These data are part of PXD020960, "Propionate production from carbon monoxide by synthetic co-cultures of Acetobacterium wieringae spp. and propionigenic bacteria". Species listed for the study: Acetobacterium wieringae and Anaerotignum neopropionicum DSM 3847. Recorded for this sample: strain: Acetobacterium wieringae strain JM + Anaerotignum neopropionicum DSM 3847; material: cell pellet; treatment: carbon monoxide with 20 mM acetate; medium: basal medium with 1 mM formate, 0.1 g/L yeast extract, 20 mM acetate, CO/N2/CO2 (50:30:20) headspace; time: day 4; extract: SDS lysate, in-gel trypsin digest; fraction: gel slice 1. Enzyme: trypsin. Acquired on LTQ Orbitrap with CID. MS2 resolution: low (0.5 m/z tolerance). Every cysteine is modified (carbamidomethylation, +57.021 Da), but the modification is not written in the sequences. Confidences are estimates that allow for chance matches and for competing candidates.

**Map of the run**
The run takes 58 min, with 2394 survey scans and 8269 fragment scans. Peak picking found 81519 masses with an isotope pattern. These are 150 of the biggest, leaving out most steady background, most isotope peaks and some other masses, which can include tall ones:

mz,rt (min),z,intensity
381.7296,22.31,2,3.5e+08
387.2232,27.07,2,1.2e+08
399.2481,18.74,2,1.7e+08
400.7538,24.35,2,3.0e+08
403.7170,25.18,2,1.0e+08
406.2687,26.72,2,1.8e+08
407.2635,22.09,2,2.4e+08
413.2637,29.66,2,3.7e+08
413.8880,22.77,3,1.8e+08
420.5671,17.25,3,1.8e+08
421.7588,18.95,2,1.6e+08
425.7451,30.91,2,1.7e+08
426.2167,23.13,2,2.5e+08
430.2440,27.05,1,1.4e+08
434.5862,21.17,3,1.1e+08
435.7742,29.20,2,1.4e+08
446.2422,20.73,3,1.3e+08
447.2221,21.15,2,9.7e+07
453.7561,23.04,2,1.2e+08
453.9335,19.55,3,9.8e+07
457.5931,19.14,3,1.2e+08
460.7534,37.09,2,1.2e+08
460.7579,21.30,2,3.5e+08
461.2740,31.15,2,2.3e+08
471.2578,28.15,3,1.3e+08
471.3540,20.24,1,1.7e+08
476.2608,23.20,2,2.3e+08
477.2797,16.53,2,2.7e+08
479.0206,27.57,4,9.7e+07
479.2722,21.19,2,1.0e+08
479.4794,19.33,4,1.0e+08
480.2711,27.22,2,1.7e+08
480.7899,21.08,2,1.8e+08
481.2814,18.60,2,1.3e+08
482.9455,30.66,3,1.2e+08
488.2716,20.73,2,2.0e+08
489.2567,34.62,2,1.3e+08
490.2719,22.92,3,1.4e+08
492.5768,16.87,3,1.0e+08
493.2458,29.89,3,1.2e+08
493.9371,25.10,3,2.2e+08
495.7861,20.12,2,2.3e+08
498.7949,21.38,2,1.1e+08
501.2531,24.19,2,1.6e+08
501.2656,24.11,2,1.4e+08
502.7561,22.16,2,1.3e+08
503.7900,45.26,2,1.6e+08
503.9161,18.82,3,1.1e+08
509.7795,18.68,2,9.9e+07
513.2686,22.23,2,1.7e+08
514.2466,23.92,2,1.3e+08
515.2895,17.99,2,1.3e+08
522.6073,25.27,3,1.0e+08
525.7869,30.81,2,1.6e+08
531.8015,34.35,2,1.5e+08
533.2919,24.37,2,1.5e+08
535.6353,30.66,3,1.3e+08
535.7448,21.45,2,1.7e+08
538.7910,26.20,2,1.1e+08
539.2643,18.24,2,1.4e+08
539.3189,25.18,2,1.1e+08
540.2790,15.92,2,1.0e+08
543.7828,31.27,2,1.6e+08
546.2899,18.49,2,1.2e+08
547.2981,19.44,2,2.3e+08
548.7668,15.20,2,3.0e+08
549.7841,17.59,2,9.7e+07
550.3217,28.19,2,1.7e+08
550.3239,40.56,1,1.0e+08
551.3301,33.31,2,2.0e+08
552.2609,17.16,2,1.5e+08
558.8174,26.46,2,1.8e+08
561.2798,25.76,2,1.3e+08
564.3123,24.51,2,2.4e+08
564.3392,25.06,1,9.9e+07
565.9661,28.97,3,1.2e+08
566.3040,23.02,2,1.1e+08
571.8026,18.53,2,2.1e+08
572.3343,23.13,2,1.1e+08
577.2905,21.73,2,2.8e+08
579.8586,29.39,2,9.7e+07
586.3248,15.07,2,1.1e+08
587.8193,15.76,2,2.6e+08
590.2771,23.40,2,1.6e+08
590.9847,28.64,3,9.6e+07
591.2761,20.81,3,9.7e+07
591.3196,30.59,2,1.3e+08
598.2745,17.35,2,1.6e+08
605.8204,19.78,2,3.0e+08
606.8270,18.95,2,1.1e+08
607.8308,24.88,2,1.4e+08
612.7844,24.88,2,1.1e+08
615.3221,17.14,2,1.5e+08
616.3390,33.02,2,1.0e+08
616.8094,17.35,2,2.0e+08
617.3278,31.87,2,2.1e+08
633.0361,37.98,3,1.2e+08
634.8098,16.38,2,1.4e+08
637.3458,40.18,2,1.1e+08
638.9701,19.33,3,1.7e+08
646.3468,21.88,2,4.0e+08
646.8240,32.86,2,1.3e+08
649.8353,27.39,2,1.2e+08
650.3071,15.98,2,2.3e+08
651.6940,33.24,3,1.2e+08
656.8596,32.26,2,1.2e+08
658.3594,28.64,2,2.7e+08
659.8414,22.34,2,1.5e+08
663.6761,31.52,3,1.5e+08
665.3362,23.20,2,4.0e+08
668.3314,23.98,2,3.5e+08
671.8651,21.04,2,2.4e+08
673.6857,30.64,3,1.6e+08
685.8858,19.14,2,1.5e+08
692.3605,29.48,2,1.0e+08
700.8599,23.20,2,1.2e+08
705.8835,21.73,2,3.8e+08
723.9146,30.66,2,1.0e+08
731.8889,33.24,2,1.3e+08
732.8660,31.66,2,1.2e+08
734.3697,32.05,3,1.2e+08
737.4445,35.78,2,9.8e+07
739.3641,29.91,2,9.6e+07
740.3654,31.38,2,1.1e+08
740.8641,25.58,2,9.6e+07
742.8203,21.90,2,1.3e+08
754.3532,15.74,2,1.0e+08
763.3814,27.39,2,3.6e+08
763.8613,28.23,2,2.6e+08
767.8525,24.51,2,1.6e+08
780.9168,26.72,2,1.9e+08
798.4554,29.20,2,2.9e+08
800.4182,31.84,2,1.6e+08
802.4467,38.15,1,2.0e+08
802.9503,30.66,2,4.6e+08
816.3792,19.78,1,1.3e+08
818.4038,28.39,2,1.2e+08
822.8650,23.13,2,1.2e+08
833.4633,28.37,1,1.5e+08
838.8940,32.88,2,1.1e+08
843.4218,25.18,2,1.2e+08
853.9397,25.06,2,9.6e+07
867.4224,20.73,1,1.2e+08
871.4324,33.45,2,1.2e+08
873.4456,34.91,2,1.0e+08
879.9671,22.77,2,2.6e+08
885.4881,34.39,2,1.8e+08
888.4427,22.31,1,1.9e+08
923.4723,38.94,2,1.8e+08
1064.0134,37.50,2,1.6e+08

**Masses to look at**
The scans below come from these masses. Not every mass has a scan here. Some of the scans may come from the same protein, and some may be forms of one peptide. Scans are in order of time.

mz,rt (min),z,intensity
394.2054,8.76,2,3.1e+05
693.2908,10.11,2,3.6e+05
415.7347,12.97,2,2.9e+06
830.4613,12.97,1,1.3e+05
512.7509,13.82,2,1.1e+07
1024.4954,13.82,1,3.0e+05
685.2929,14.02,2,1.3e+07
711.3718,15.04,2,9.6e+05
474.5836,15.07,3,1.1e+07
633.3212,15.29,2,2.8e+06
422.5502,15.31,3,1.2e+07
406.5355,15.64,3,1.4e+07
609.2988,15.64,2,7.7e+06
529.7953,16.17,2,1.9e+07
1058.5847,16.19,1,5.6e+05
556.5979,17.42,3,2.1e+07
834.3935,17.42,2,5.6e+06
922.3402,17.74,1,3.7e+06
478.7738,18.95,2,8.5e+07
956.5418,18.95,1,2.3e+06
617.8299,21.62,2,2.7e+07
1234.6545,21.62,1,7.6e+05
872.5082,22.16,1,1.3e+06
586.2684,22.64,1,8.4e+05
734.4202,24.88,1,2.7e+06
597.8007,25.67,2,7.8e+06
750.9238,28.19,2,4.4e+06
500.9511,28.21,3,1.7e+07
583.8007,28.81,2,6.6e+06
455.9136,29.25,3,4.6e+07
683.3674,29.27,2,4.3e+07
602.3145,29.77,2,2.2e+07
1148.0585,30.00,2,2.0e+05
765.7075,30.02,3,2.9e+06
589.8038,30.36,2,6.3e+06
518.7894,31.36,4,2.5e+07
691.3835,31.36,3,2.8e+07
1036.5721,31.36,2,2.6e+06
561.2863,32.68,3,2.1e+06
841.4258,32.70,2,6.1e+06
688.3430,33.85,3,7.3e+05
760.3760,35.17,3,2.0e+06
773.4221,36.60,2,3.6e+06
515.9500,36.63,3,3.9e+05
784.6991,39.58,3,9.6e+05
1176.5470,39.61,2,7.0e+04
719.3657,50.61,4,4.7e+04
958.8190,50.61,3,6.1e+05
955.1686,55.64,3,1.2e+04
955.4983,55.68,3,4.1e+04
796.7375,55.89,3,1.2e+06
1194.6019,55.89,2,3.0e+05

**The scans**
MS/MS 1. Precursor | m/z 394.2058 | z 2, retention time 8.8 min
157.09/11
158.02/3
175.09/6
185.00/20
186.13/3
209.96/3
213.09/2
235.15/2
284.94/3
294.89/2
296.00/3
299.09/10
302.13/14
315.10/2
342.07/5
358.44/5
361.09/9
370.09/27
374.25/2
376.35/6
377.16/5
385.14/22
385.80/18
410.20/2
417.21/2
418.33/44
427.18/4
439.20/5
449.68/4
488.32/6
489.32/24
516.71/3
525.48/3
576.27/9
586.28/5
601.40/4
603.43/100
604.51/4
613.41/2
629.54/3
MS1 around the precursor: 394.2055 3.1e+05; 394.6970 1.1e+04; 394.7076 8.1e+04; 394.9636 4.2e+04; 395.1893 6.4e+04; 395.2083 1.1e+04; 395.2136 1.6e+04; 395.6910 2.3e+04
What each peak is:
157.09: a2 or y1-H2O
175.09: y1
185.00: b2
299.09: b3
302.13: y6^2+
361.09: y3
370.09: b4
385.14: parent-H2O^2+
410.20: b5-NH3
418.33: y4
427.18: b5
489.32: y5
586.28: y6-NH3
603.43: y6
604.51: y6 M+1
613.41: b7
ID: ALNAGGER (very likely, 95%)
Source protein: Methyl-accepting chemotaxis protein (FXB42_02105, A0A5D0WXC3)

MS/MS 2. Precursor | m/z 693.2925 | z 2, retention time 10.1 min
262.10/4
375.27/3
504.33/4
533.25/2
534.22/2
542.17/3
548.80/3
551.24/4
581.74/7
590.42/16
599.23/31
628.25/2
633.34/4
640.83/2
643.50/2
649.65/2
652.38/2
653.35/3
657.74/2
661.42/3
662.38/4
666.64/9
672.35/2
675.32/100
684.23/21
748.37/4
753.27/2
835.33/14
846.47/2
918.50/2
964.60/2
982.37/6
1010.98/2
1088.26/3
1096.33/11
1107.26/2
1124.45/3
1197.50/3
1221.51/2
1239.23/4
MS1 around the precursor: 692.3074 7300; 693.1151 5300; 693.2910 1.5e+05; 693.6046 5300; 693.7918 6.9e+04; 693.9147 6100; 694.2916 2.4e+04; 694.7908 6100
What each peak is:
375.27: y3
504.33: y4
533.25: b5-H2O
548.80: y9^2+
551.24: b5
590.42: y10-H2O^2+
599.23: y10^2+
633.34: y5
640.83: y11-H2O^2+
684.23: parent-H2O^2+
748.37: y6
753.27: b7
835.33: y7
982.37: y8
1096.33: y9
1124.45: b10
1197.50: y10
1221.51: b11-H2O
ID: STTNM[Oxidation]SDEEIDK (near certain, 99%)
Source protein: Chaperone protein DnaK (dnaK, A0A5D0WN69)

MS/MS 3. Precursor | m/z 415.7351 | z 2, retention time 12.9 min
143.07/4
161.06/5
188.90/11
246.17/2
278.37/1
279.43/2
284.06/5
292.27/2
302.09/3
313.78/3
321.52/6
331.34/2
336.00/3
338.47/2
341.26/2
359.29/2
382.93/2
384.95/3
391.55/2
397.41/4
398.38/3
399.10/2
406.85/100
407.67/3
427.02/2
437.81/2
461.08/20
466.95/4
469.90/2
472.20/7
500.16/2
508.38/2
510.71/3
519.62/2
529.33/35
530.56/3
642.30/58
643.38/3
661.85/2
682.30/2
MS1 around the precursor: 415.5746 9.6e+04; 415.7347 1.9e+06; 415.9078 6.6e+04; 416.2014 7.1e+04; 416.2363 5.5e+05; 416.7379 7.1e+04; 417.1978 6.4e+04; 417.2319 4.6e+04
What each peak is:
161.06: a2
188.90: b2
284.06: b3-H2O
302.09: b3
406.85: parent-H2O^2+
472.20: y4
529.33: y5
642.30: y6
643.38: y6 M+1
ID: STIGPVEK (very likely, 90%)
Source protein: Chaperone protein DnaK (dnaK, A0A5D0WN69)

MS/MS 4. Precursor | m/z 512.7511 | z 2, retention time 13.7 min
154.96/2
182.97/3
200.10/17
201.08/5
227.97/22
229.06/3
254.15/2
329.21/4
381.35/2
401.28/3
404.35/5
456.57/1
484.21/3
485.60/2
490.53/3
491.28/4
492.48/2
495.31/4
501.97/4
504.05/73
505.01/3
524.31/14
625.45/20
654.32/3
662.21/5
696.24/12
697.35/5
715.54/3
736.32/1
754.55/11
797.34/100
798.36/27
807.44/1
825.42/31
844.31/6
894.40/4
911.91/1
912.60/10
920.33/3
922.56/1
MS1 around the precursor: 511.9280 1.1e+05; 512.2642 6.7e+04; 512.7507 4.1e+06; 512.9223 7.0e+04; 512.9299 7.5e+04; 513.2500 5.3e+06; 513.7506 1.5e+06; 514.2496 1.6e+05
What each peak is:
200.10: a2
227.97: b2
329.21: b3
504.05: parent-H2O^2+
696.24: y6
797.34: y7
798.36: y7 M+1
ID: NITGEEAYK (very likely, 95%)
Source protein: Chaperone protein DnaK (dnaK, A0A5D0WN69)

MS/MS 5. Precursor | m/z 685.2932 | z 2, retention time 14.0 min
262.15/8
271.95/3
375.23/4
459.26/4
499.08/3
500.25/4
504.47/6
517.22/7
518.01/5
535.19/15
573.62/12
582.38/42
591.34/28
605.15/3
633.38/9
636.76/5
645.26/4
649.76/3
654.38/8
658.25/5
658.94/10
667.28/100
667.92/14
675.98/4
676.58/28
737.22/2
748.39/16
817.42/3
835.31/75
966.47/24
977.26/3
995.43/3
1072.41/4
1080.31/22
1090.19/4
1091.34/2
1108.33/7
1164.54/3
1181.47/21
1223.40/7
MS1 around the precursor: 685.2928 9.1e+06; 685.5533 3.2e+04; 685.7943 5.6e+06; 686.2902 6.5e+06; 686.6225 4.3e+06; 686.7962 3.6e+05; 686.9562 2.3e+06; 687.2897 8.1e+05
Compared with scan 2, this peptide measures about 16.00 Da lighter. The peaks in common include that scan's y3, y4, y5, y6 and y7. Shifted by that mass: scan 2's b5 to 535.19, b7 to 737.22, b10 to 1108.33, y8 to 966.47, y9 to 1080.31.
What each peak is:
262.15: y2 or a3
271.95: b3-H2O
375.23: y3
504.47: y4
517.22: b5-H2O
535.19: b5
582.38: y10-H2O^2+
591.34: y10^2+
605.15: b6-NH3
633.38: y5
676.58: parent-H2O^2+
737.22: b7
748.39: y6
817.42: y7-H2O
835.31: y7
966.47: y8
977.26: b9-H2O
995.43: b9
1080.31: y9
1108.33: b10
1164.54: y10-NH3
1181.47: y10
1223.40: b11
ID: STTNMSDEEIDK (near certain, 99%)
Source protein: Chaperone protein DnaK (dnaK, A0A5D0WN69)

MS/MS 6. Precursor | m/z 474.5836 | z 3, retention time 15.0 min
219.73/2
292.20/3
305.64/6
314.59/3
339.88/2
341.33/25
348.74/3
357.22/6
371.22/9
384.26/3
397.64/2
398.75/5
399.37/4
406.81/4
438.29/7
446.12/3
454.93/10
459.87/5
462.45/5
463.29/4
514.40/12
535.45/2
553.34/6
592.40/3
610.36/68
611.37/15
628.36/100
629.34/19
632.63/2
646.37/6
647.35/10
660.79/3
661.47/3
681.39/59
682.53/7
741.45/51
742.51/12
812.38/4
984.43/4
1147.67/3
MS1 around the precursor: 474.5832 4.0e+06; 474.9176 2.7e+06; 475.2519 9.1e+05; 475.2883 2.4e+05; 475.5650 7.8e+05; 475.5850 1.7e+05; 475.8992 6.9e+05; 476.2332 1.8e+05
What each peak is:
219.73: y3^2+
341.33: y6^2+
371.22: b6^2+ or a3
399.37: b3
406.81: b7^2+
438.29: y3
454.93: y8^2+
514.40: b4
553.34: y4
592.40: y5-H2O
610.36: y5
628.36: b5
629.34: b5 M+1
681.39: y6
682.53: y6 M+1
741.45: b6
742.51: b6 M+1
812.38: b7
984.43: b9
1147.67: b10
ID: RIEDNLAGDYKK (near certain, 99%)
Source protein: Methyl-accepting chemotaxis protein (FXB42_02105, A0A5D0WXC3)

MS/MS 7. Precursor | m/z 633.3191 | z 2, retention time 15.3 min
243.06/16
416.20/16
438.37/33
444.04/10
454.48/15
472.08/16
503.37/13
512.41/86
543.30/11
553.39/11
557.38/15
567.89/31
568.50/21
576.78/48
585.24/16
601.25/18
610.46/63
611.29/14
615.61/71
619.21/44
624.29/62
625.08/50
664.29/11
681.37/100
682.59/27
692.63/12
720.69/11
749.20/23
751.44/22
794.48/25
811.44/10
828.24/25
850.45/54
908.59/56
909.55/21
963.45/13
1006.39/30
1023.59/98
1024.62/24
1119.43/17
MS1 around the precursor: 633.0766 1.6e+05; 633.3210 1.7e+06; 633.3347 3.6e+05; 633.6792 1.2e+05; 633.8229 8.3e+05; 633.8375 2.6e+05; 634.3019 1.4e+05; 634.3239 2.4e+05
Relative to scan 6, the neutral mass is about 156.11 Da lighter. The peaks in common include that scan's y3, y4, y5 and y6. Shifted by that mass: scan 6's b3 to 243.06 (b2 here), b5 to 472.08 (b4 here), b6 to 585.24 (b5 here), b9 to 828.24 (b8 here).
What each peak is:
243.06: b2
438.37: y3
472.08: b4
512.41: y9^2+
553.39: y4
576.78: y10^2+
585.24: b5
610.46: y5
611.29: y5 M+1
624.29: parent-H2O^2+
664.29: y6-NH3
681.37: y6
794.48: y7
811.44: b8-NH3
828.24: b8
908.59: y8
909.55: y8 M+1
963.45: a9
1023.59: y9
1024.62: y9 M+1
1119.43: b10
ID: IEDNLAGDYKK (very likely, 90%)
Source protein: Methyl-accepting chemotaxis protein (FXB42_02105, A0A5D0WXC3)

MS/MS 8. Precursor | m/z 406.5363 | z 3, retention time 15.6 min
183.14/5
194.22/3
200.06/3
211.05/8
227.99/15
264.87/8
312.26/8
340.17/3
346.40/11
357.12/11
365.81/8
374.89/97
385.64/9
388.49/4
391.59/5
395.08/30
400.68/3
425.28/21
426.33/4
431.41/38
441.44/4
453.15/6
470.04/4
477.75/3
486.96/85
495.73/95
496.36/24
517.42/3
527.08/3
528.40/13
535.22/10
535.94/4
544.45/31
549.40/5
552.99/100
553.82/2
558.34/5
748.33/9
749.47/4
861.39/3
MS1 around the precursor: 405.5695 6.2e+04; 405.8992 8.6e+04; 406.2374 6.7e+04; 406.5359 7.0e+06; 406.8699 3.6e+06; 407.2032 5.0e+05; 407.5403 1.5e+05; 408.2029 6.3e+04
What each peak is:
200.06: a2
211.05: b2-NH3
227.99: b2
312.26: y2
340.17: b3-NH3
346.40: y5^2+
357.12: b3
365.81: y6-H2O^2+
374.89: y6^2+
400.68: parent-H2O^3+
431.41: y7^2+
453.15: b4-NH3
486.96: y8-H2O^2+
495.73: y8^2+
527.08: b5
528.40: y4
552.99: y9^2+
748.33: y6
749.47: y6 M+1
861.39: y7
ID: LNELGYSEHR (near certain, 99%)
Source protein: Methyl-accepting chemotaxis protein (FXB42_02105, A0A5D0WXC3)

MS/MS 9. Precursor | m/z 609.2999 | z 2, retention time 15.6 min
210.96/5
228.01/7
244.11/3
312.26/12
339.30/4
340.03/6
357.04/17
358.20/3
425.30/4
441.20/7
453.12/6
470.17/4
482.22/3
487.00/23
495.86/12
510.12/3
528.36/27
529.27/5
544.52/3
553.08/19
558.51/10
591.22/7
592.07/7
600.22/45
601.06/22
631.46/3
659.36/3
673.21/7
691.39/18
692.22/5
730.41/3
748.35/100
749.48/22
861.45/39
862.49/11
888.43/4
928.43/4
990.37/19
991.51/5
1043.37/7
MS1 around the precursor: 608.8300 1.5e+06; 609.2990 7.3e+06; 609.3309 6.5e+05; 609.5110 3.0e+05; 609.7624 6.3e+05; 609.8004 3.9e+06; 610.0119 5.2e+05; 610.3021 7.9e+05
Same neutral mass as scan 8, at another charge and at about the same time. Recurring here: scan 8's b2, b3, y2, y4, y6, y7, y8^2+ and y9^2+.
What each peak is:
210.96: b2-NH3
228.01: b2
312.26: y2
339.30: b3-H2O
340.03: b3-NH3
357.04: b3
358.20: b3 M+1
441.20: y3
453.12: b4-NH3
470.17: b4
487.00: y8-H2O^2+
495.86: y8^2+
528.36: y4
529.27: y4 M+1
553.08: y9^2+
600.22: parent-H2O^2+
691.39: y5
692.22: y5 M+1
730.41: y6-H2O
748.35: y6
749.48: y6 M+1
861.45: y7
862.49: y7 M+1
888.43: b8-H2O
990.37: y8
991.51: y8 M+1
1043.37: b9
ID: LNELGYSEHR (near certain, 99%)
Source protein: Methyl-accepting chemotaxis protein (FXB42_02105, A0A5D0WXC3)

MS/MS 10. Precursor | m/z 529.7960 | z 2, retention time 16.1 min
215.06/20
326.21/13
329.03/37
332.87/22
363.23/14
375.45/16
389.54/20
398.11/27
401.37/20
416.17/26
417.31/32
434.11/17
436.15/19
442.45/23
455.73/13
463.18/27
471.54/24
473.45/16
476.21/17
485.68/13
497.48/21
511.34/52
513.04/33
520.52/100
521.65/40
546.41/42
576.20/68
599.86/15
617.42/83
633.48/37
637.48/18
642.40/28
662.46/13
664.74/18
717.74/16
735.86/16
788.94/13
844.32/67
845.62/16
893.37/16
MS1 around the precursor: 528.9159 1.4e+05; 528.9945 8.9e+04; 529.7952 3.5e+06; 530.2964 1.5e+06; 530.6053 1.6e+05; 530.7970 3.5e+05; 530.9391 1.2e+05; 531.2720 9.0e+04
What each peak is:
215.06: b2
329.03: b3
417.31: y4
442.45: b4
473.45: y9^2+
520.52: parent-H2O^2+
546.41: y5
617.42: y6
642.40: b6
844.32: y8
ID: ITNLAEAAQK (near certain, 99%)
Source protein: Methyl-accepting chemotaxis protein (FXB42_02105, A0A5D0WXC3)

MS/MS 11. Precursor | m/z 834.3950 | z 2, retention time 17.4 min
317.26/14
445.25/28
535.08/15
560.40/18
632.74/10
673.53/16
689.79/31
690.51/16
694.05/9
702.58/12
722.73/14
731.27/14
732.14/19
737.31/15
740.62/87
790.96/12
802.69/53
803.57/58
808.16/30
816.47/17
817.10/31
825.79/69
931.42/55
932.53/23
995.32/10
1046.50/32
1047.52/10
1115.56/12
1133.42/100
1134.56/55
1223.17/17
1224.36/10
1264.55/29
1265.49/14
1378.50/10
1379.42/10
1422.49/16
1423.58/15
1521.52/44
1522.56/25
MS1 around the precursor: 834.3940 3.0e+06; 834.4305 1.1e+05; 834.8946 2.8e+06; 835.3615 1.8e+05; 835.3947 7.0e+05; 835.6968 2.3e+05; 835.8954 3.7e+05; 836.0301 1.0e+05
Compared with scan 5, this peptide measures about 298.20 Da heavier. The peaks in common include that scan's b5, b7, b9 and b11. Moved by the same mass: scan 5's y3 to 673.53 (y6 here), y4 to 802.69 (y7 here), y5 to 931.42 (y8 here), y6 to 1046.50 (y9 here), y7 to 1133.42 (y10 here).
What each peak is:
317.26: y3
445.25: y4
535.08: b5
560.40: y5
632.74: y11^2+
673.53: y6
689.79: y12^2+
731.27: y13-H2O^2+
737.31: b7
740.62: y13^2+
790.96: y14^2+
802.69: y7
825.79: parent-H2O^2+
931.42: y8
932.53: y8 M+1
995.32: b9
1046.50: y9
1047.52: y9 M+1
1115.56: y10-H2O
1133.42: y10
1134.56: y10 M+1
1223.17: b11
1224.36: b11 M+1
1264.55: y11
1265.49: y11 M+1
1378.50: y12
1379.42: y12 M+1
1422.49: b13
1423.58: b13 M+1
1521.52: b14
1522.56: b14 M+1
ID: STTNMSDEEIDKAVK (near certain, 99%)
Source protein: Chaperone protein DnaK (dnaK, A0A5D0WN69)

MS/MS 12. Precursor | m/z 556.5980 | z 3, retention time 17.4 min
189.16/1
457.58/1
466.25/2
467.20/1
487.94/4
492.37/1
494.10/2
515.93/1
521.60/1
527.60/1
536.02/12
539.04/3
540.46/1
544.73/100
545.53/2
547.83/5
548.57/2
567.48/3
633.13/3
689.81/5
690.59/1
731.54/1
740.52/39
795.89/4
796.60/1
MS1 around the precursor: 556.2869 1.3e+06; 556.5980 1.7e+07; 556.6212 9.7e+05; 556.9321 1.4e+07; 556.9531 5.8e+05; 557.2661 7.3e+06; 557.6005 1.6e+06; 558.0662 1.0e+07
The same neutral mass as scan 11, at another charge and at about the same time. Recurring here: scan 11's y11^2+, y12^2+ and y13^2+.
What each peak is:
494.10: y13^3+
567.48: y10^2+
633.13: y11^2+
689.81: y12^2+
740.52: y13^2+
ID: STTNMSDEEIDKAVK (very likely, 90%)
Source protein: Chaperone protein DnaK (dnaK, A0A5D0WN69)

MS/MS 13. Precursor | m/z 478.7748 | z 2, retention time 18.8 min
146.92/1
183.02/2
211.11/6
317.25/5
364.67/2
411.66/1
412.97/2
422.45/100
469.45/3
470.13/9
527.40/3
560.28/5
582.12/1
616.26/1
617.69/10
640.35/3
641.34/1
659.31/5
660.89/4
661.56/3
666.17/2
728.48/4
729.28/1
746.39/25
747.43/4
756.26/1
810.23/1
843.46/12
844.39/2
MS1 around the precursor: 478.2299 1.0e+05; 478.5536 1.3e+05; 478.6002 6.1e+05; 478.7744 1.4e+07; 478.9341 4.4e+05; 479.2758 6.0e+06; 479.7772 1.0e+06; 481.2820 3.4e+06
What each peak is:
211.11: b2
317.25: y3
422.45: y8^2+
560.28: y5
640.35: b6
659.31: y6
728.48: y7-H2O
746.39: y7
747.43: y7 M+1
843.46: y8
844.39: y8 M+1
ID: IPSVQDAVK (near certain, 99%)
Source protein: Chaperone protein DnaK (dnaK, A0A5D0WN69)

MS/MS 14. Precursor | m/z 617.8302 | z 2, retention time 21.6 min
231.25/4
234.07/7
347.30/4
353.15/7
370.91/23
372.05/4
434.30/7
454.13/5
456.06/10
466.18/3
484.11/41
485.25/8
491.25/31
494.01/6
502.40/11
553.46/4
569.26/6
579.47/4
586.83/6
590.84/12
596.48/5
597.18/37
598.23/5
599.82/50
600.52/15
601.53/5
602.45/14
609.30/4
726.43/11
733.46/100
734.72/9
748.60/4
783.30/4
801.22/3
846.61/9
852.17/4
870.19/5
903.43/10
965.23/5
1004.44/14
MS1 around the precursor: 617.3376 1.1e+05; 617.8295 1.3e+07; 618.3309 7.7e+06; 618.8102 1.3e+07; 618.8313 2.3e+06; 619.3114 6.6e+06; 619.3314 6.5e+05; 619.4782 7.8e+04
What each peak is:
231.25: b2
234.07: y2
347.30: y3
370.91: b4-H2O
372.05: b4-H2O M+1
434.30: y4
484.11: b5-H2O
485.25: b5-H2O M+1
491.25: y5
502.40: b5
553.46: y11^2+
597.18: b6-H2O
598.23: b6-H2O M+1
602.45: y6-H2O
726.43: b7-H2O
733.46: y7
783.30: b8-H2O
801.22: b8
846.61: y8
903.43: y9
1004.44: y10
ID: ETTGLIEGSISK (near certain, 99%)
Source protein: Methyl-accepting chemotaxis protein (FXB42_02105, A0A5D0WXC3)

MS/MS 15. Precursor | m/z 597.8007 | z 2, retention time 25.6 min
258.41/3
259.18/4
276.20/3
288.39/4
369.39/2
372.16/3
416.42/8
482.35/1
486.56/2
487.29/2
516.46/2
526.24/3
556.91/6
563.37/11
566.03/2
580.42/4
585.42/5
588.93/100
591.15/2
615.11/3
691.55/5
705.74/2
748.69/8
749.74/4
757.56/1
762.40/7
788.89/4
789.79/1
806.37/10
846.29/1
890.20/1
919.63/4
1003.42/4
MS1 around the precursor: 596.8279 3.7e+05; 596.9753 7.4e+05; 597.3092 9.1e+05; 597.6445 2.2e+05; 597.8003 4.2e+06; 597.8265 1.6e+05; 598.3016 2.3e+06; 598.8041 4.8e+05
What each peak is:
259.18: b2-NH3
276.20: b2
288.39: y2
372.16: b3-NH3
416.42: y3
563.37: y4
588.93: parent-H2O^2+
691.55: y5
762.40: b6-NH3
806.37: y6
919.63: y7
1003.42: b8-NH3
ID: QM[Oxidation]IDQFQLR (near certain, 99%)
Source protein: Methyl-accepting chemotaxis protein (FXB42_02105, A0A5D0WXC3)

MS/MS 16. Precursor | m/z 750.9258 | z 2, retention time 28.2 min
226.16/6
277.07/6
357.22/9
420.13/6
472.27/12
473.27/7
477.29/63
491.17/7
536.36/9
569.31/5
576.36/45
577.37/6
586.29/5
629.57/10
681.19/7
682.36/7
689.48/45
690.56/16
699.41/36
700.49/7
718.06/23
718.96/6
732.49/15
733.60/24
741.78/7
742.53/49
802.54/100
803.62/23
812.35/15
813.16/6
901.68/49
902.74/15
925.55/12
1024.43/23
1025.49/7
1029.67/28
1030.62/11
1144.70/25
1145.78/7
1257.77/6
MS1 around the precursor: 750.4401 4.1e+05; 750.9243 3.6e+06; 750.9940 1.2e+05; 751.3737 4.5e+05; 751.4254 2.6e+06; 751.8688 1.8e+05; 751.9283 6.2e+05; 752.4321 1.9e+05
What each peak is:
226.16: b2-H2O
357.22: b3
420.13: y4
472.27: b4
477.29: y5
576.36: y6
577.37: y6 M+1
629.57: y12^2+
682.36: b6-NH3
689.48: y7
690.56: y7 M+1
699.41: b6
700.49: b6 M+1
802.54: y8
803.62: y8 M+1
812.35: b7
813.16: b7 M+1
901.68: y9
902.74: y9 M+1
925.55: b8
1029.67: y10
1030.62: y10 M+1
1144.70: y11
1145.78: y11 M+1
1257.77: y12
ID: NELDKVILVGGSTR (near certain, 99%)
Source protein: Chaperone protein DnaK (dnaK, A0A5D0WN69)

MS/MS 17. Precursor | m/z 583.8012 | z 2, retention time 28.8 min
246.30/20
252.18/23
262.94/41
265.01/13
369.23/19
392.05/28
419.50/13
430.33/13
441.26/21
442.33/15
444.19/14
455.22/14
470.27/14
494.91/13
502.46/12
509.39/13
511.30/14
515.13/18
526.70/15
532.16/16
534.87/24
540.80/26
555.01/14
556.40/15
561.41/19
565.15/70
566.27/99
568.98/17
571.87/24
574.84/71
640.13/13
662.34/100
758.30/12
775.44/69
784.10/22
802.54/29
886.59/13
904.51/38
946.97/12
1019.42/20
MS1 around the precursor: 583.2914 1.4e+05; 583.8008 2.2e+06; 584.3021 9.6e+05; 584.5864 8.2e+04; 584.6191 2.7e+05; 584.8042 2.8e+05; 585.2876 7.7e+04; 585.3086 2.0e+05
What each peak is:
246.30: y2
262.94: b2
392.05: b3
561.41: y5
574.84: parent-H2O^2+
662.34: y6
775.44: y7
904.51: y8
1019.42: y9
ID: FDELTSDLVK (near certain, 99%)
Source protein: Chaperone protein DnaK (dnaK, A0A5D0WN69)

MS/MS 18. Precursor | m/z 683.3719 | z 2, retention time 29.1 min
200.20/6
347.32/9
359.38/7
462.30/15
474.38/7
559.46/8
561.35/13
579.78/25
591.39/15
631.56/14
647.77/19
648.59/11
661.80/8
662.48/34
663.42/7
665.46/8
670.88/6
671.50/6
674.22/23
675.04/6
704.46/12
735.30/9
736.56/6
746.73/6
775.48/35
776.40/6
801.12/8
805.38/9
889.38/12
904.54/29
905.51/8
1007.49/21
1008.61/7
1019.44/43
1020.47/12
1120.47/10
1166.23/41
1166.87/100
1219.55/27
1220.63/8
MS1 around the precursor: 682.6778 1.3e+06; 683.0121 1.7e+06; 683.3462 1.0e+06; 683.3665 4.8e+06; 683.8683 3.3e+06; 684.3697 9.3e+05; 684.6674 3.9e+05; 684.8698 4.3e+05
Compared with scan 17, the neutral mass is about 199.14 Da heavier. The peaks in common include that scan's y5, y6, y7, y8 and y9. Shifted by that mass: scan 17's b2 to 462.30 (b4 here), b3 to 591.39 (b5 here).
What each peak is:
200.20: b2
347.32: b3
359.38: y3
462.30: b4
474.38: y4
561.35: y5
591.39: b5
647.77: y11^2+
662.48: y6
663.42: y6 M+1
674.22: parent-H2O^2+
704.46: b6
775.48: y7
776.40: y7 M+1
805.38: b7
904.54: y8
905.51: y8 M+1
1007.49: b9
1008.61: b9 M+1
1019.44: y9
1020.47: y9 M+1
1120.47: b10
1166.87: y10
1219.55: b11
1220.63: b11 M+1
ID: AKFDELTSDLVK (near certain, 99%)
Source protein: Chaperone protein DnaK (dnaK, A0A5D0WN69)

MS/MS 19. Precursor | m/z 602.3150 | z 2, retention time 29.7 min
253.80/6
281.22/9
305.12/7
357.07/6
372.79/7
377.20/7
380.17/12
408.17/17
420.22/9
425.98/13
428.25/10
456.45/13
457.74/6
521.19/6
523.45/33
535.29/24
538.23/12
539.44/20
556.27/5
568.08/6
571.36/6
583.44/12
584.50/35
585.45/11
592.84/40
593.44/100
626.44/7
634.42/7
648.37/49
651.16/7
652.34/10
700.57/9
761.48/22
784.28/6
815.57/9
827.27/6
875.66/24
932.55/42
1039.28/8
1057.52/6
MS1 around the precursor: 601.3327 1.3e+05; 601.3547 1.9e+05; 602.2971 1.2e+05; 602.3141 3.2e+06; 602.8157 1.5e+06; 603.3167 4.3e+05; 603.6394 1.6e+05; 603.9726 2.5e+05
What each peak is:
305.12: y3
420.22: y4
523.45: y10^2+
535.29: y5
556.27: b6
593.44: parent-H2O^2+
648.37: y6
652.34: b7-NH3
761.48: y7
875.66: y8
932.55: y9
1057.52: b11
ID: GTIGNLIDDASK (near certain, 99%)
Source protein: Methyl-accepting chemotaxis protein (FXB42_02105, A0A5D0WXC3)

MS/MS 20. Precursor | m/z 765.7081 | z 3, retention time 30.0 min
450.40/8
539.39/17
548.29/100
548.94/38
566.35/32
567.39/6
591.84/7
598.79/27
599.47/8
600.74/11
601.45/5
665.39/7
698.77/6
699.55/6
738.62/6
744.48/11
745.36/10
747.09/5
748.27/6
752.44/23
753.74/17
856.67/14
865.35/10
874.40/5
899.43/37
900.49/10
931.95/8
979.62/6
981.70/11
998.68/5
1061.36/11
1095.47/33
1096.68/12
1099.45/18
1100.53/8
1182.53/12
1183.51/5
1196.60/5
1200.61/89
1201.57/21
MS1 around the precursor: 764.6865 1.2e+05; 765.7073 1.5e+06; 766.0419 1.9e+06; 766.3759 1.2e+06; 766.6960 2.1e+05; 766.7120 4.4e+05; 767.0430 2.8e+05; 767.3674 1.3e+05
What each peak is:
450.40: y7^2+
548.29: b5 or y4-H2O
566.35: y4
567.39: y4 M+1
591.84: b11-H2O^2+
598.79: y10^2+
600.74: b11^2+
665.39: y5
698.77: b13^2+
752.44: y6
856.67: b16-H2O^2+
865.35: b16^2+ or y15-H2O^2+
874.40: y15^2+
899.43: y7
900.49: y7 M+1
931.95: y16^2+
979.62: b18^2+
981.70: y17^2+
998.68: y8
1061.36: b19^2+
1095.47: y9
1099.45: b10
1100.53: b10 M+1
1182.53: b11-H2O
1183.51: b11-H2O M+1
1196.60: y10
1200.61: b11
1201.57: b11 M+1
ID: IGYVDVSHDITPVM[Oxidation]SVNNYR (near certain, 99%)
Source protein: Methyl-accepting chemotaxis protein (FXB42_02105, A0A5D0WXC3)

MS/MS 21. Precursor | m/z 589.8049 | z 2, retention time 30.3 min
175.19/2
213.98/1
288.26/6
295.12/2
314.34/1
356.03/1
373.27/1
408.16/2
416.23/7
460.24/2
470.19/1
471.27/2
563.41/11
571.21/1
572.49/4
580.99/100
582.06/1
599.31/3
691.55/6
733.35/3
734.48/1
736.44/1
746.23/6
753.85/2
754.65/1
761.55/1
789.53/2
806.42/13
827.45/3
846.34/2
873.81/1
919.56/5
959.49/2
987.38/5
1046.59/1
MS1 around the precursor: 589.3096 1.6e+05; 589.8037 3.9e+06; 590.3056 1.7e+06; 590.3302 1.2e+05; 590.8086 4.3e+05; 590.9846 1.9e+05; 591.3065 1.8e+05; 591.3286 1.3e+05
Relative to scan 15, this peptide measures about 15.99 Da lighter. Shared peaks include scan 15's y2, y3, y4, y5, y6 and y7.
What each peak is:
175.19: y1
288.26: y2
416.23: y3
563.41: y4
580.99: parent-H2O^2+
599.31: b5-NH3
691.55: y5
746.23: b6-NH3
806.42: y6
919.56: y7
987.38: b8-NH3
ID: QMIDQFQLR (near certain, 99%)
Source protein: Methyl-accepting chemotaxis protein (FXB42_02105, A0A5D0WXC3)

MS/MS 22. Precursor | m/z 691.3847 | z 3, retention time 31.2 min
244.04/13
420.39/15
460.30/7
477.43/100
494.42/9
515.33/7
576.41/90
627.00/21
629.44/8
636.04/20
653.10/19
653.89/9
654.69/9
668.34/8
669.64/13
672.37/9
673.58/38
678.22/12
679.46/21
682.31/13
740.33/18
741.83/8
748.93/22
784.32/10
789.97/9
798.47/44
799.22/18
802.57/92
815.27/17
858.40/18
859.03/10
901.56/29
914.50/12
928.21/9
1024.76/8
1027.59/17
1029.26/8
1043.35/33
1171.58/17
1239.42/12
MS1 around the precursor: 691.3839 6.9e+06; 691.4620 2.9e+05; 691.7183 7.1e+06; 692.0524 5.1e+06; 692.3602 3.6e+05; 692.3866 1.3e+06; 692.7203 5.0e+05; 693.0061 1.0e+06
Compared with scan 16, this peptide measures about 571.30 Da heavier. Recurring here: scan 16's y4, y5, y6, y8 and y9. Moved by the same mass: scan 16's b4 to 1043.35 (b10 here).
What each peak is:
244.04: b3
420.39: y4
460.30: y5-NH3
477.43: y5
515.33: y10^2+
576.41: y6
627.00: b12-H2O^2+
636.04: b12^2+
653.10: y19^3+
668.34: b7-H2O
672.37: y7-NH3
741.83: y14-H2O^2+
748.93: b14^2+
798.47: b15^2+
802.57: y8
815.27: y15^2+ or b8
858.40: y16^2+
901.56: y9
1043.35: b10
1171.58: b11
ID: DAGLSKNELDKVILVGGSTR (near certain, 99%)
Source protein: Chaperone protein DnaK (dnaK, A0A5D0WN69)

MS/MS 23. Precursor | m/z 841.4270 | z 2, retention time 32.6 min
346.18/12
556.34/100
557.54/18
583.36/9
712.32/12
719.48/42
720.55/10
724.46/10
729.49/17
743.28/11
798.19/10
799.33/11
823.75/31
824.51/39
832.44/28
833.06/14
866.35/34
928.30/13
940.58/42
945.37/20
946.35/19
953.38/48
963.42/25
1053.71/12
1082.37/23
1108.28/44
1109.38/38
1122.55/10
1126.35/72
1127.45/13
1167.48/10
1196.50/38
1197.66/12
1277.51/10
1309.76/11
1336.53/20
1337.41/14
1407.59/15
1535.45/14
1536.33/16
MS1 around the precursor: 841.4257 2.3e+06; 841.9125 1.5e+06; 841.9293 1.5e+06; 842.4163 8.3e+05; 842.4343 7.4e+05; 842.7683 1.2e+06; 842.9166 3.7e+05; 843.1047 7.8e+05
What each peak is:
346.18: y3
556.34: y5
583.36: b6-NH3
712.32: b7-NH3
719.48: y6
720.55: y6 M+1
729.49: b7
798.19: b8-H2O
799.33: b8-NH3
832.44: parent-H2O^2+
866.35: y7
945.37: b9-H2O
953.38: y8
963.42: b9
1082.37: y9
1108.28: b10-H2O
1109.38: b10-H2O M+1
1126.35: b10
1127.45: b10 M+1
1196.50: y10
1197.66: y10 M+1
1309.76: y11
1336.53: b12
1337.41: b12 M+1
1407.59: b13
1535.45: b14
1536.33: b14 M+1
ID: ATEALNESFYPLAQK (near certain, 99%)
Source protein: Chaperone protein DnaK (dnaK, A0A5D0WN69)

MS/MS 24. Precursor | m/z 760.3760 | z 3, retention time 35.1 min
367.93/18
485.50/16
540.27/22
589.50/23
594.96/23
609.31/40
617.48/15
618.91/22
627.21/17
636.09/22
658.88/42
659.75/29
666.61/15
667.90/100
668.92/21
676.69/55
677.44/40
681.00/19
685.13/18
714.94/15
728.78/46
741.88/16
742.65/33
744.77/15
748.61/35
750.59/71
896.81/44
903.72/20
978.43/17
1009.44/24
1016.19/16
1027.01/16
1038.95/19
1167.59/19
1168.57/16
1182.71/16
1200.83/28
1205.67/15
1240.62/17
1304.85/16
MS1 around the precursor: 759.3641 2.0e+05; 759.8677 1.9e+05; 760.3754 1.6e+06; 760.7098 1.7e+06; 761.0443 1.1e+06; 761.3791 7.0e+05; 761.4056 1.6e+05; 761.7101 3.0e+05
What each peak is:
367.93: b7^2+ or y6-H2O^2+
540.27: y9^2+
ID: IGYVDVSHDITPVMSVNNYR (toss-up, 60%)
Source protein: Methyl-accepting chemotaxis protein (FXB42_02105, A0A5D0WXC3), if the peptide is right

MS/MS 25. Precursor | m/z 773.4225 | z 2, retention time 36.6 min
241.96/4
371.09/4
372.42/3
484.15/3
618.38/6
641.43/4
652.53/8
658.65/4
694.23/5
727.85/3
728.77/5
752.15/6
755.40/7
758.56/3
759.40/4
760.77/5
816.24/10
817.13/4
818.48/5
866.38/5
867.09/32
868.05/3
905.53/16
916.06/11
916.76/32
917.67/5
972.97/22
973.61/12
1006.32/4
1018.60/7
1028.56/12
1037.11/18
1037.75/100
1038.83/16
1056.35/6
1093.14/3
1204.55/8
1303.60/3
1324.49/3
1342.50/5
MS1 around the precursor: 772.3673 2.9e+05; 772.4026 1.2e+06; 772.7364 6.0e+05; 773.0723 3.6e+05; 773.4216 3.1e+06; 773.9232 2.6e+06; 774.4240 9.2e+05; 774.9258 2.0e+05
What each peak is:
618.38: y6
641.43: b6
652.53: y13^2+
818.48: y8
905.53: y9
1018.60: y10
1204.55: y12
1303.60: y13
ID: EIVGEISTVTEAIGK (very likely, 90%)
Source protein: Methyl-accepting chemotaxis protein (FXB42_02105, A0A5D0WXC3)

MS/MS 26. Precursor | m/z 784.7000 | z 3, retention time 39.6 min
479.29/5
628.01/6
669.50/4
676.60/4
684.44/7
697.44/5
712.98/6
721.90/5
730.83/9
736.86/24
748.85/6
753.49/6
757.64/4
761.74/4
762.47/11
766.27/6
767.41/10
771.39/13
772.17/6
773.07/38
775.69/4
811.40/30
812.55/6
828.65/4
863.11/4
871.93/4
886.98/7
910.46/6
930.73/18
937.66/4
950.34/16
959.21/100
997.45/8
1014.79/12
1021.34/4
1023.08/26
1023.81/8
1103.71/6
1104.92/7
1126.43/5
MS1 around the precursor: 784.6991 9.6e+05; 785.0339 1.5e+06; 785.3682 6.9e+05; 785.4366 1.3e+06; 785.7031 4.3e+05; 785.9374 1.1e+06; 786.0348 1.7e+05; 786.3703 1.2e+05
What each peak is:
479.29: y5
628.01: y12^2+
684.44: y13^2+
697.44: y7
721.90: b13^2+
730.83: y20-H2O^3+
736.86: y20^3+
748.85: y14^2+
762.47: b14-H2O^2+
771.39: b14^2+
811.40: y8
812.55: y8 M+1
871.93: b16^2+
886.98: y16^2+
910.46: y9
930.73: y17^2+
937.66: b17^2+
950.34: y18-H2O^2+ or y18-NH3^2+
959.21: y18^2+
997.45: y10
1023.08: y19^2+
1103.71: b21^2+
1126.43: y11
ID: GSYQGSFEELKESVNSMGAGFK (near certain, 99%)
Source protein: Methyl-accepting chemotaxis protein (FXB42_02105, A0A5D0WXC3)

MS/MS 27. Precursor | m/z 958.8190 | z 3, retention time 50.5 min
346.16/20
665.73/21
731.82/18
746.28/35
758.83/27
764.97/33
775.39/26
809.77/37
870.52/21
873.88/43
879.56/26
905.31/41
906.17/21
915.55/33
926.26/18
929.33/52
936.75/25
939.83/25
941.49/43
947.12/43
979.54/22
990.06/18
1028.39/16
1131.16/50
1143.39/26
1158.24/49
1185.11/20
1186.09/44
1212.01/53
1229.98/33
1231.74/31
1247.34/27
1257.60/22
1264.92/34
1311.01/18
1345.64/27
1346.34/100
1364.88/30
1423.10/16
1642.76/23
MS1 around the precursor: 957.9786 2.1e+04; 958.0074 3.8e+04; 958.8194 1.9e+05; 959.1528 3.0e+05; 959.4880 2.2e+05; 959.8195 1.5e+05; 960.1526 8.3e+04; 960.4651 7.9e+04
What each peak is:
346.16: y3
746.28: b15^2+
764.97: y15^2+
929.33: y9
1028.39: y20^2+
1143.39: y22^2+
1229.98: b24^2+
1247.34: b12
1257.60: y24^2+
1264.92: b25^2+
1346.34: b13
1364.88: b27^2+
ID: MATGDLTEDISLVSGNDLLGNDLLAAQK (very likely, 90%)
Source protein: Methyl-accepting chemotaxis protein (FXB42_02105, A0A5D0WXC3)

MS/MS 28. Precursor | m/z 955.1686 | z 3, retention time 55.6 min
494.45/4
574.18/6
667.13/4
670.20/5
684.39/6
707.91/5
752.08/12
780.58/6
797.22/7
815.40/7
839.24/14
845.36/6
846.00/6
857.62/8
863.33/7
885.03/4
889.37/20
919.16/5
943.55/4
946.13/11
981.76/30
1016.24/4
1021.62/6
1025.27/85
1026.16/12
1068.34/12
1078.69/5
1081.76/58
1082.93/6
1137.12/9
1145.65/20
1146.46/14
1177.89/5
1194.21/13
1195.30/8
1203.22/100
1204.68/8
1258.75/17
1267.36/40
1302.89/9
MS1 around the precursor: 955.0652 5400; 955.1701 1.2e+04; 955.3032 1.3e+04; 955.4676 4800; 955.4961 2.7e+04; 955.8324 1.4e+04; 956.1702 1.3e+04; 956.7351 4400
What each peak is:
494.45: y4
574.18: b6
815.40: b8
839.24: y23-H2O^3+
845.36: y23^3+
846.00: y15^2+
889.37: y16^2+
946.13: y17^2+
981.76: y18^2+
1016.24: y19-H2O^2+
1025.27: y19^2+
1068.34: b11-H2O
1078.69: y9
1081.76: y20^2+
1137.12: y21-NH3^2+ or y21-H2O^2+
1145.65: y21^2+
1194.21: y22-H2O^2+
1203.22: y22^2+
1267.36: y23^2+
1302.89: y24^2+
ID: SGDAQDQLSAISEALSLVVENNKIYAK (near certain, 99%)
Source protein: Methyl-accepting chemotaxis protein (FXB42_02105, A0A5D0WXC3)

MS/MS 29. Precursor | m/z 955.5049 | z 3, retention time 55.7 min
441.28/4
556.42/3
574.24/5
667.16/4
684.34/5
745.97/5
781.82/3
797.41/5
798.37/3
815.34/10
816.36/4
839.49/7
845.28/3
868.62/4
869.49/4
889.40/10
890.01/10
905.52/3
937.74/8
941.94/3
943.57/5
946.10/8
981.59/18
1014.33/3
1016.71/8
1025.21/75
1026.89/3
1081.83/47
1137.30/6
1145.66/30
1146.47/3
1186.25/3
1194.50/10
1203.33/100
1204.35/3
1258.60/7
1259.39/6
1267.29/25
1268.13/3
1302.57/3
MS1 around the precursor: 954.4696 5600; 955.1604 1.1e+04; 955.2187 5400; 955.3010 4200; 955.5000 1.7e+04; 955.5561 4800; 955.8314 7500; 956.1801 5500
What each peak is:
441.28: b5-H2O
574.24: b6
684.34: b7-H2O
745.97: y13^2+
797.41: b8-H2O
815.34: b8
816.36: b8 M+1
889.40: y16^2+
946.10: y17^2+
981.59: y18^2+
1025.21: y19^2+
1081.83: y20^2+
1145.66: y21^2+
1194.50: y22-H2O^2+ or y22-NH3^2+
1203.33: y22^2+
1267.29: y23^2+
1302.57: b13
ID: SGDAQDQLSAISEALSLVVENNKIYAK as its M+1 isotope (very likely, 90%)
Source protein: Methyl-accepting chemotaxis protein (FXB42_02105, A0A5D0WXC3)

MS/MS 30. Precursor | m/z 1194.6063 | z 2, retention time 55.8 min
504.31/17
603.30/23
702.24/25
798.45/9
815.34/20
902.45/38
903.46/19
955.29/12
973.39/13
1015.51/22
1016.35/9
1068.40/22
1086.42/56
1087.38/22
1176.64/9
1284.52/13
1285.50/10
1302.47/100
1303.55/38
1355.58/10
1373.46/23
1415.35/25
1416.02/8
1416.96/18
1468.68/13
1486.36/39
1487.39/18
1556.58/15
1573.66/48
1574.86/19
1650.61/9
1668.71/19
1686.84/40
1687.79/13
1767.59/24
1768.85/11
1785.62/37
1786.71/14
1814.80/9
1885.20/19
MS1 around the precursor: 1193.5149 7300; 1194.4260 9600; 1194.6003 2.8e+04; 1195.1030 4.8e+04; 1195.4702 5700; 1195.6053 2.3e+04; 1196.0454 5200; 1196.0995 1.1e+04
What each peak is:
504.31: y4
603.30: y5
702.24: y6 or b7
798.45: y7-NH3 or b8-NH3
815.34: y7 or b8
902.45: y8
903.46: y8 M+1
955.29: b10-H2O
973.39: b10
1015.51: y9
1016.35: y9 M+1
1068.40: b11-H2O
1086.42: b11 or y10
1284.52: b13-H2O or y12-H2O
1302.47: y12 or b13
1355.58: b14-H2O
1373.46: b14
1468.68: b15-H2O or y14-H2O
1486.36: b15 or y14
1556.58: b16-NH3
1573.66: y15 or b16
1668.71: b17-H2O
1686.84: y16
1687.79: y16 M+1
1767.59: b18-H2O
1768.85: b18-NH3
1785.62: b18
1786.71: b18 M+1
1814.80: y17
ID: SGDAQDQLSAISEALSLVVENNK (near certain, 99%)
Source protein: Methyl-accepting chemotaxis protein (FXB42_02105, A0A5D0WXC3)

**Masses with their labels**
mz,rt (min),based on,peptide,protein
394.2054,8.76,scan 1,ALNAGGER,Methyl-accepting chemotaxis protein (A0A5D0WXC3)
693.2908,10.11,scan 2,STTNM[Oxidation]SDEEIDK,dnaK
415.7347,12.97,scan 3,STIGPVEK,dnaK
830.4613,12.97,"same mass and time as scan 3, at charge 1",STIGPVEK,dnaK
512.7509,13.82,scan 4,NITGEEAYK,dnaK
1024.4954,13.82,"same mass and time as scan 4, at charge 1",NITGEEAYK,dnaK
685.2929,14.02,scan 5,STTNMSDEEIDK,dnaK
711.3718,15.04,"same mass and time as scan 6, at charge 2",RIEDNLAGDYKK,Methyl-accepting chemotaxis protein (A0A5D0WXC3)
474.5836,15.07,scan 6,RIEDNLAGDYKK,Methyl-accepting chemotaxis protein (A0A5D0WXC3)
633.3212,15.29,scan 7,IEDNLAGDYKK,Methyl-accepting chemotaxis protein (A0A5D0WXC3)
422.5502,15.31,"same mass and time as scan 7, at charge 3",IEDNLAGDYKK,Methyl-accepting chemotaxis protein (A0A5D0WXC3)
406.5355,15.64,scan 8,LNELGYSEHR,Methyl-accepting chemotaxis protein (A0A5D0WXC3)
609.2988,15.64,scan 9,LNELGYSEHR,Methyl-accepting chemotaxis protein (A0A5D0WXC3)
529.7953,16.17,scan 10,ITNLAEAAQK,Methyl-accepting chemotaxis protein (A0A5D0WXC3)
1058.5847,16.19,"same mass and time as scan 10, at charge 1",ITNLAEAAQK,Methyl-accepting chemotaxis protein (A0A5D0WXC3)
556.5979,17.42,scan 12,STTNMSDEEIDKAVK,dnaK
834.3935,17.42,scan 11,STTNMSDEEIDKAVK,dnaK
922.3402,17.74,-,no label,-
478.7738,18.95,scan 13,IPSVQDAVK,dnaK
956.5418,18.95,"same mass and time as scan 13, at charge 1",IPSVQDAVK,dnaK
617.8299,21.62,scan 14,ETTGLIEGSISK,Methyl-accepting chemotaxis protein (A0A5D0WXC3)
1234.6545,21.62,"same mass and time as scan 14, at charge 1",ETTGLIEGSISK,Methyl-accepting chemotaxis protein (A0A5D0WXC3)
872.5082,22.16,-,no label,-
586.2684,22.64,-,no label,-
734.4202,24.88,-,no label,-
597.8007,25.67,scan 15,QM[Oxidation]IDQFQLR,Methyl-accepting chemotaxis protein (A0A5D0WXC3)
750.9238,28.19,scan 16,NELDKVILVGGSTR,dnaK
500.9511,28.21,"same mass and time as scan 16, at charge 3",NELDKVILVGGSTR,dnaK
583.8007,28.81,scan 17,FDELTSDLVK,dnaK
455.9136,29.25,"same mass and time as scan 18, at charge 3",AKFDELTSDLVK,dnaK
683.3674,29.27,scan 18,AKFDELTSDLVK,dnaK
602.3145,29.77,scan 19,GTIGNLIDDASK,Methyl-accepting chemotaxis protein (A0A5D0WXC3)
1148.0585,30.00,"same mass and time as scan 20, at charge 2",IGYVDVSHDITPVM[Oxidation]SVNNYR,Methyl-accepting chemotaxis protein (A0A5D0WXC3)
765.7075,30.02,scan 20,IGYVDVSHDITPVM[Oxidation]SVNNYR,Methyl-accepting chemotaxis protein (A0A5D0WXC3)
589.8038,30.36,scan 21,QMIDQFQLR,Methyl-accepting chemotaxis protein (A0A5D0WXC3)
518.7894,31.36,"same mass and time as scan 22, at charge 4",DAGLSKNELDKVILVGGSTR,dnaK
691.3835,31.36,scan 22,DAGLSKNELDKVILVGGSTR,dnaK
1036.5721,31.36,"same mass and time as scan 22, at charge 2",DAGLSKNELDKVILVGGSTR,dnaK
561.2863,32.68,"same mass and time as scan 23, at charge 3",ATEALNESFYPLAQK,dnaK
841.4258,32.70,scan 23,ATEALNESFYPLAQK,dnaK
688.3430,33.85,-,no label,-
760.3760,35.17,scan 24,IGYVDVSHDITPVMSVNNYR (uncertain),"Methyl-accepting chemotaxis protein (A0A5D0WXC3), if the peptide is right"
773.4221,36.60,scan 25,EIVGEISTVTEAIGK,Methyl-accepting chemotaxis protein (A0A5D0WXC3)
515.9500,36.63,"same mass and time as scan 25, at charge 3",EIVGEISTVTEAIGK,Methyl-accepting chemotaxis protein (A0A5D0WXC3)
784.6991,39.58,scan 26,GSYQGSFEELKESVNSMGAGFK,Methyl-accepting chemotaxis protein (A0A5D0WXC3)
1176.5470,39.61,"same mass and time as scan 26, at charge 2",GSYQGSFEELKESVNSMGAGFK,Methyl-accepting chemotaxis protein (A0A5D0WXC3)
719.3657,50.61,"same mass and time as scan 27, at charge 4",MATGDLTEDISLVSGNDLLGNDLLAAQK,Methyl-accepting chemotaxis protein (A0A5D0WXC3)
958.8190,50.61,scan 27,MATGDLTEDISLVSGNDLLGNDLLAAQK,Methyl-accepting chemotaxis protein (A0A5D0WXC3)
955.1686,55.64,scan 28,SGDAQDQLSAISEALSLVVENNKIYAK,Methyl-accepting chemotaxis protein (A0A5D0WXC3)
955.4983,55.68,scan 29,SGDAQDQLSAISEALSLVVENNKIYAK as its M+1 isotope,Methyl-accepting chemotaxis protein (A0A5D0WXC3)
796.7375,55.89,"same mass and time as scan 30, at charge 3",SGDAQDQLSAISEALSLVVENNK,Methyl-accepting chemotaxis protein (A0A5D0WXC3)
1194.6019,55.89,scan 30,SGDAQDQLSAISEALSLVVENNK,Methyl-accepting chemotaxis protein (A0A5D0WXC3)

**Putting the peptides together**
- Scans 1, 6, 7, 8, 9, 10, 14, 15, 19, 20, 21, 25, 26, 27, 28, 29 and 30: 14 peptides of Methyl-accepting chemotaxis protein (FXB42_02105, A0A5D0WXC3). These scans cover residues 74-83, 95-121, 126-153, 178-189, 273-290, 313-332, 383-394, 456-492, 674-685 and 768-776 of its 776 residues. Scan 24 may belong here too.
- Scans 2, 3, 4, 5, 11, 12, 13, 16, 17, 18, 22 and 23: 10 peptides of Chaperone protein DnaK (dnaK, A0A5D0WN69). These scans cover residues 276-295, 299-336, 476-490 and 560-574 of its 608 residues.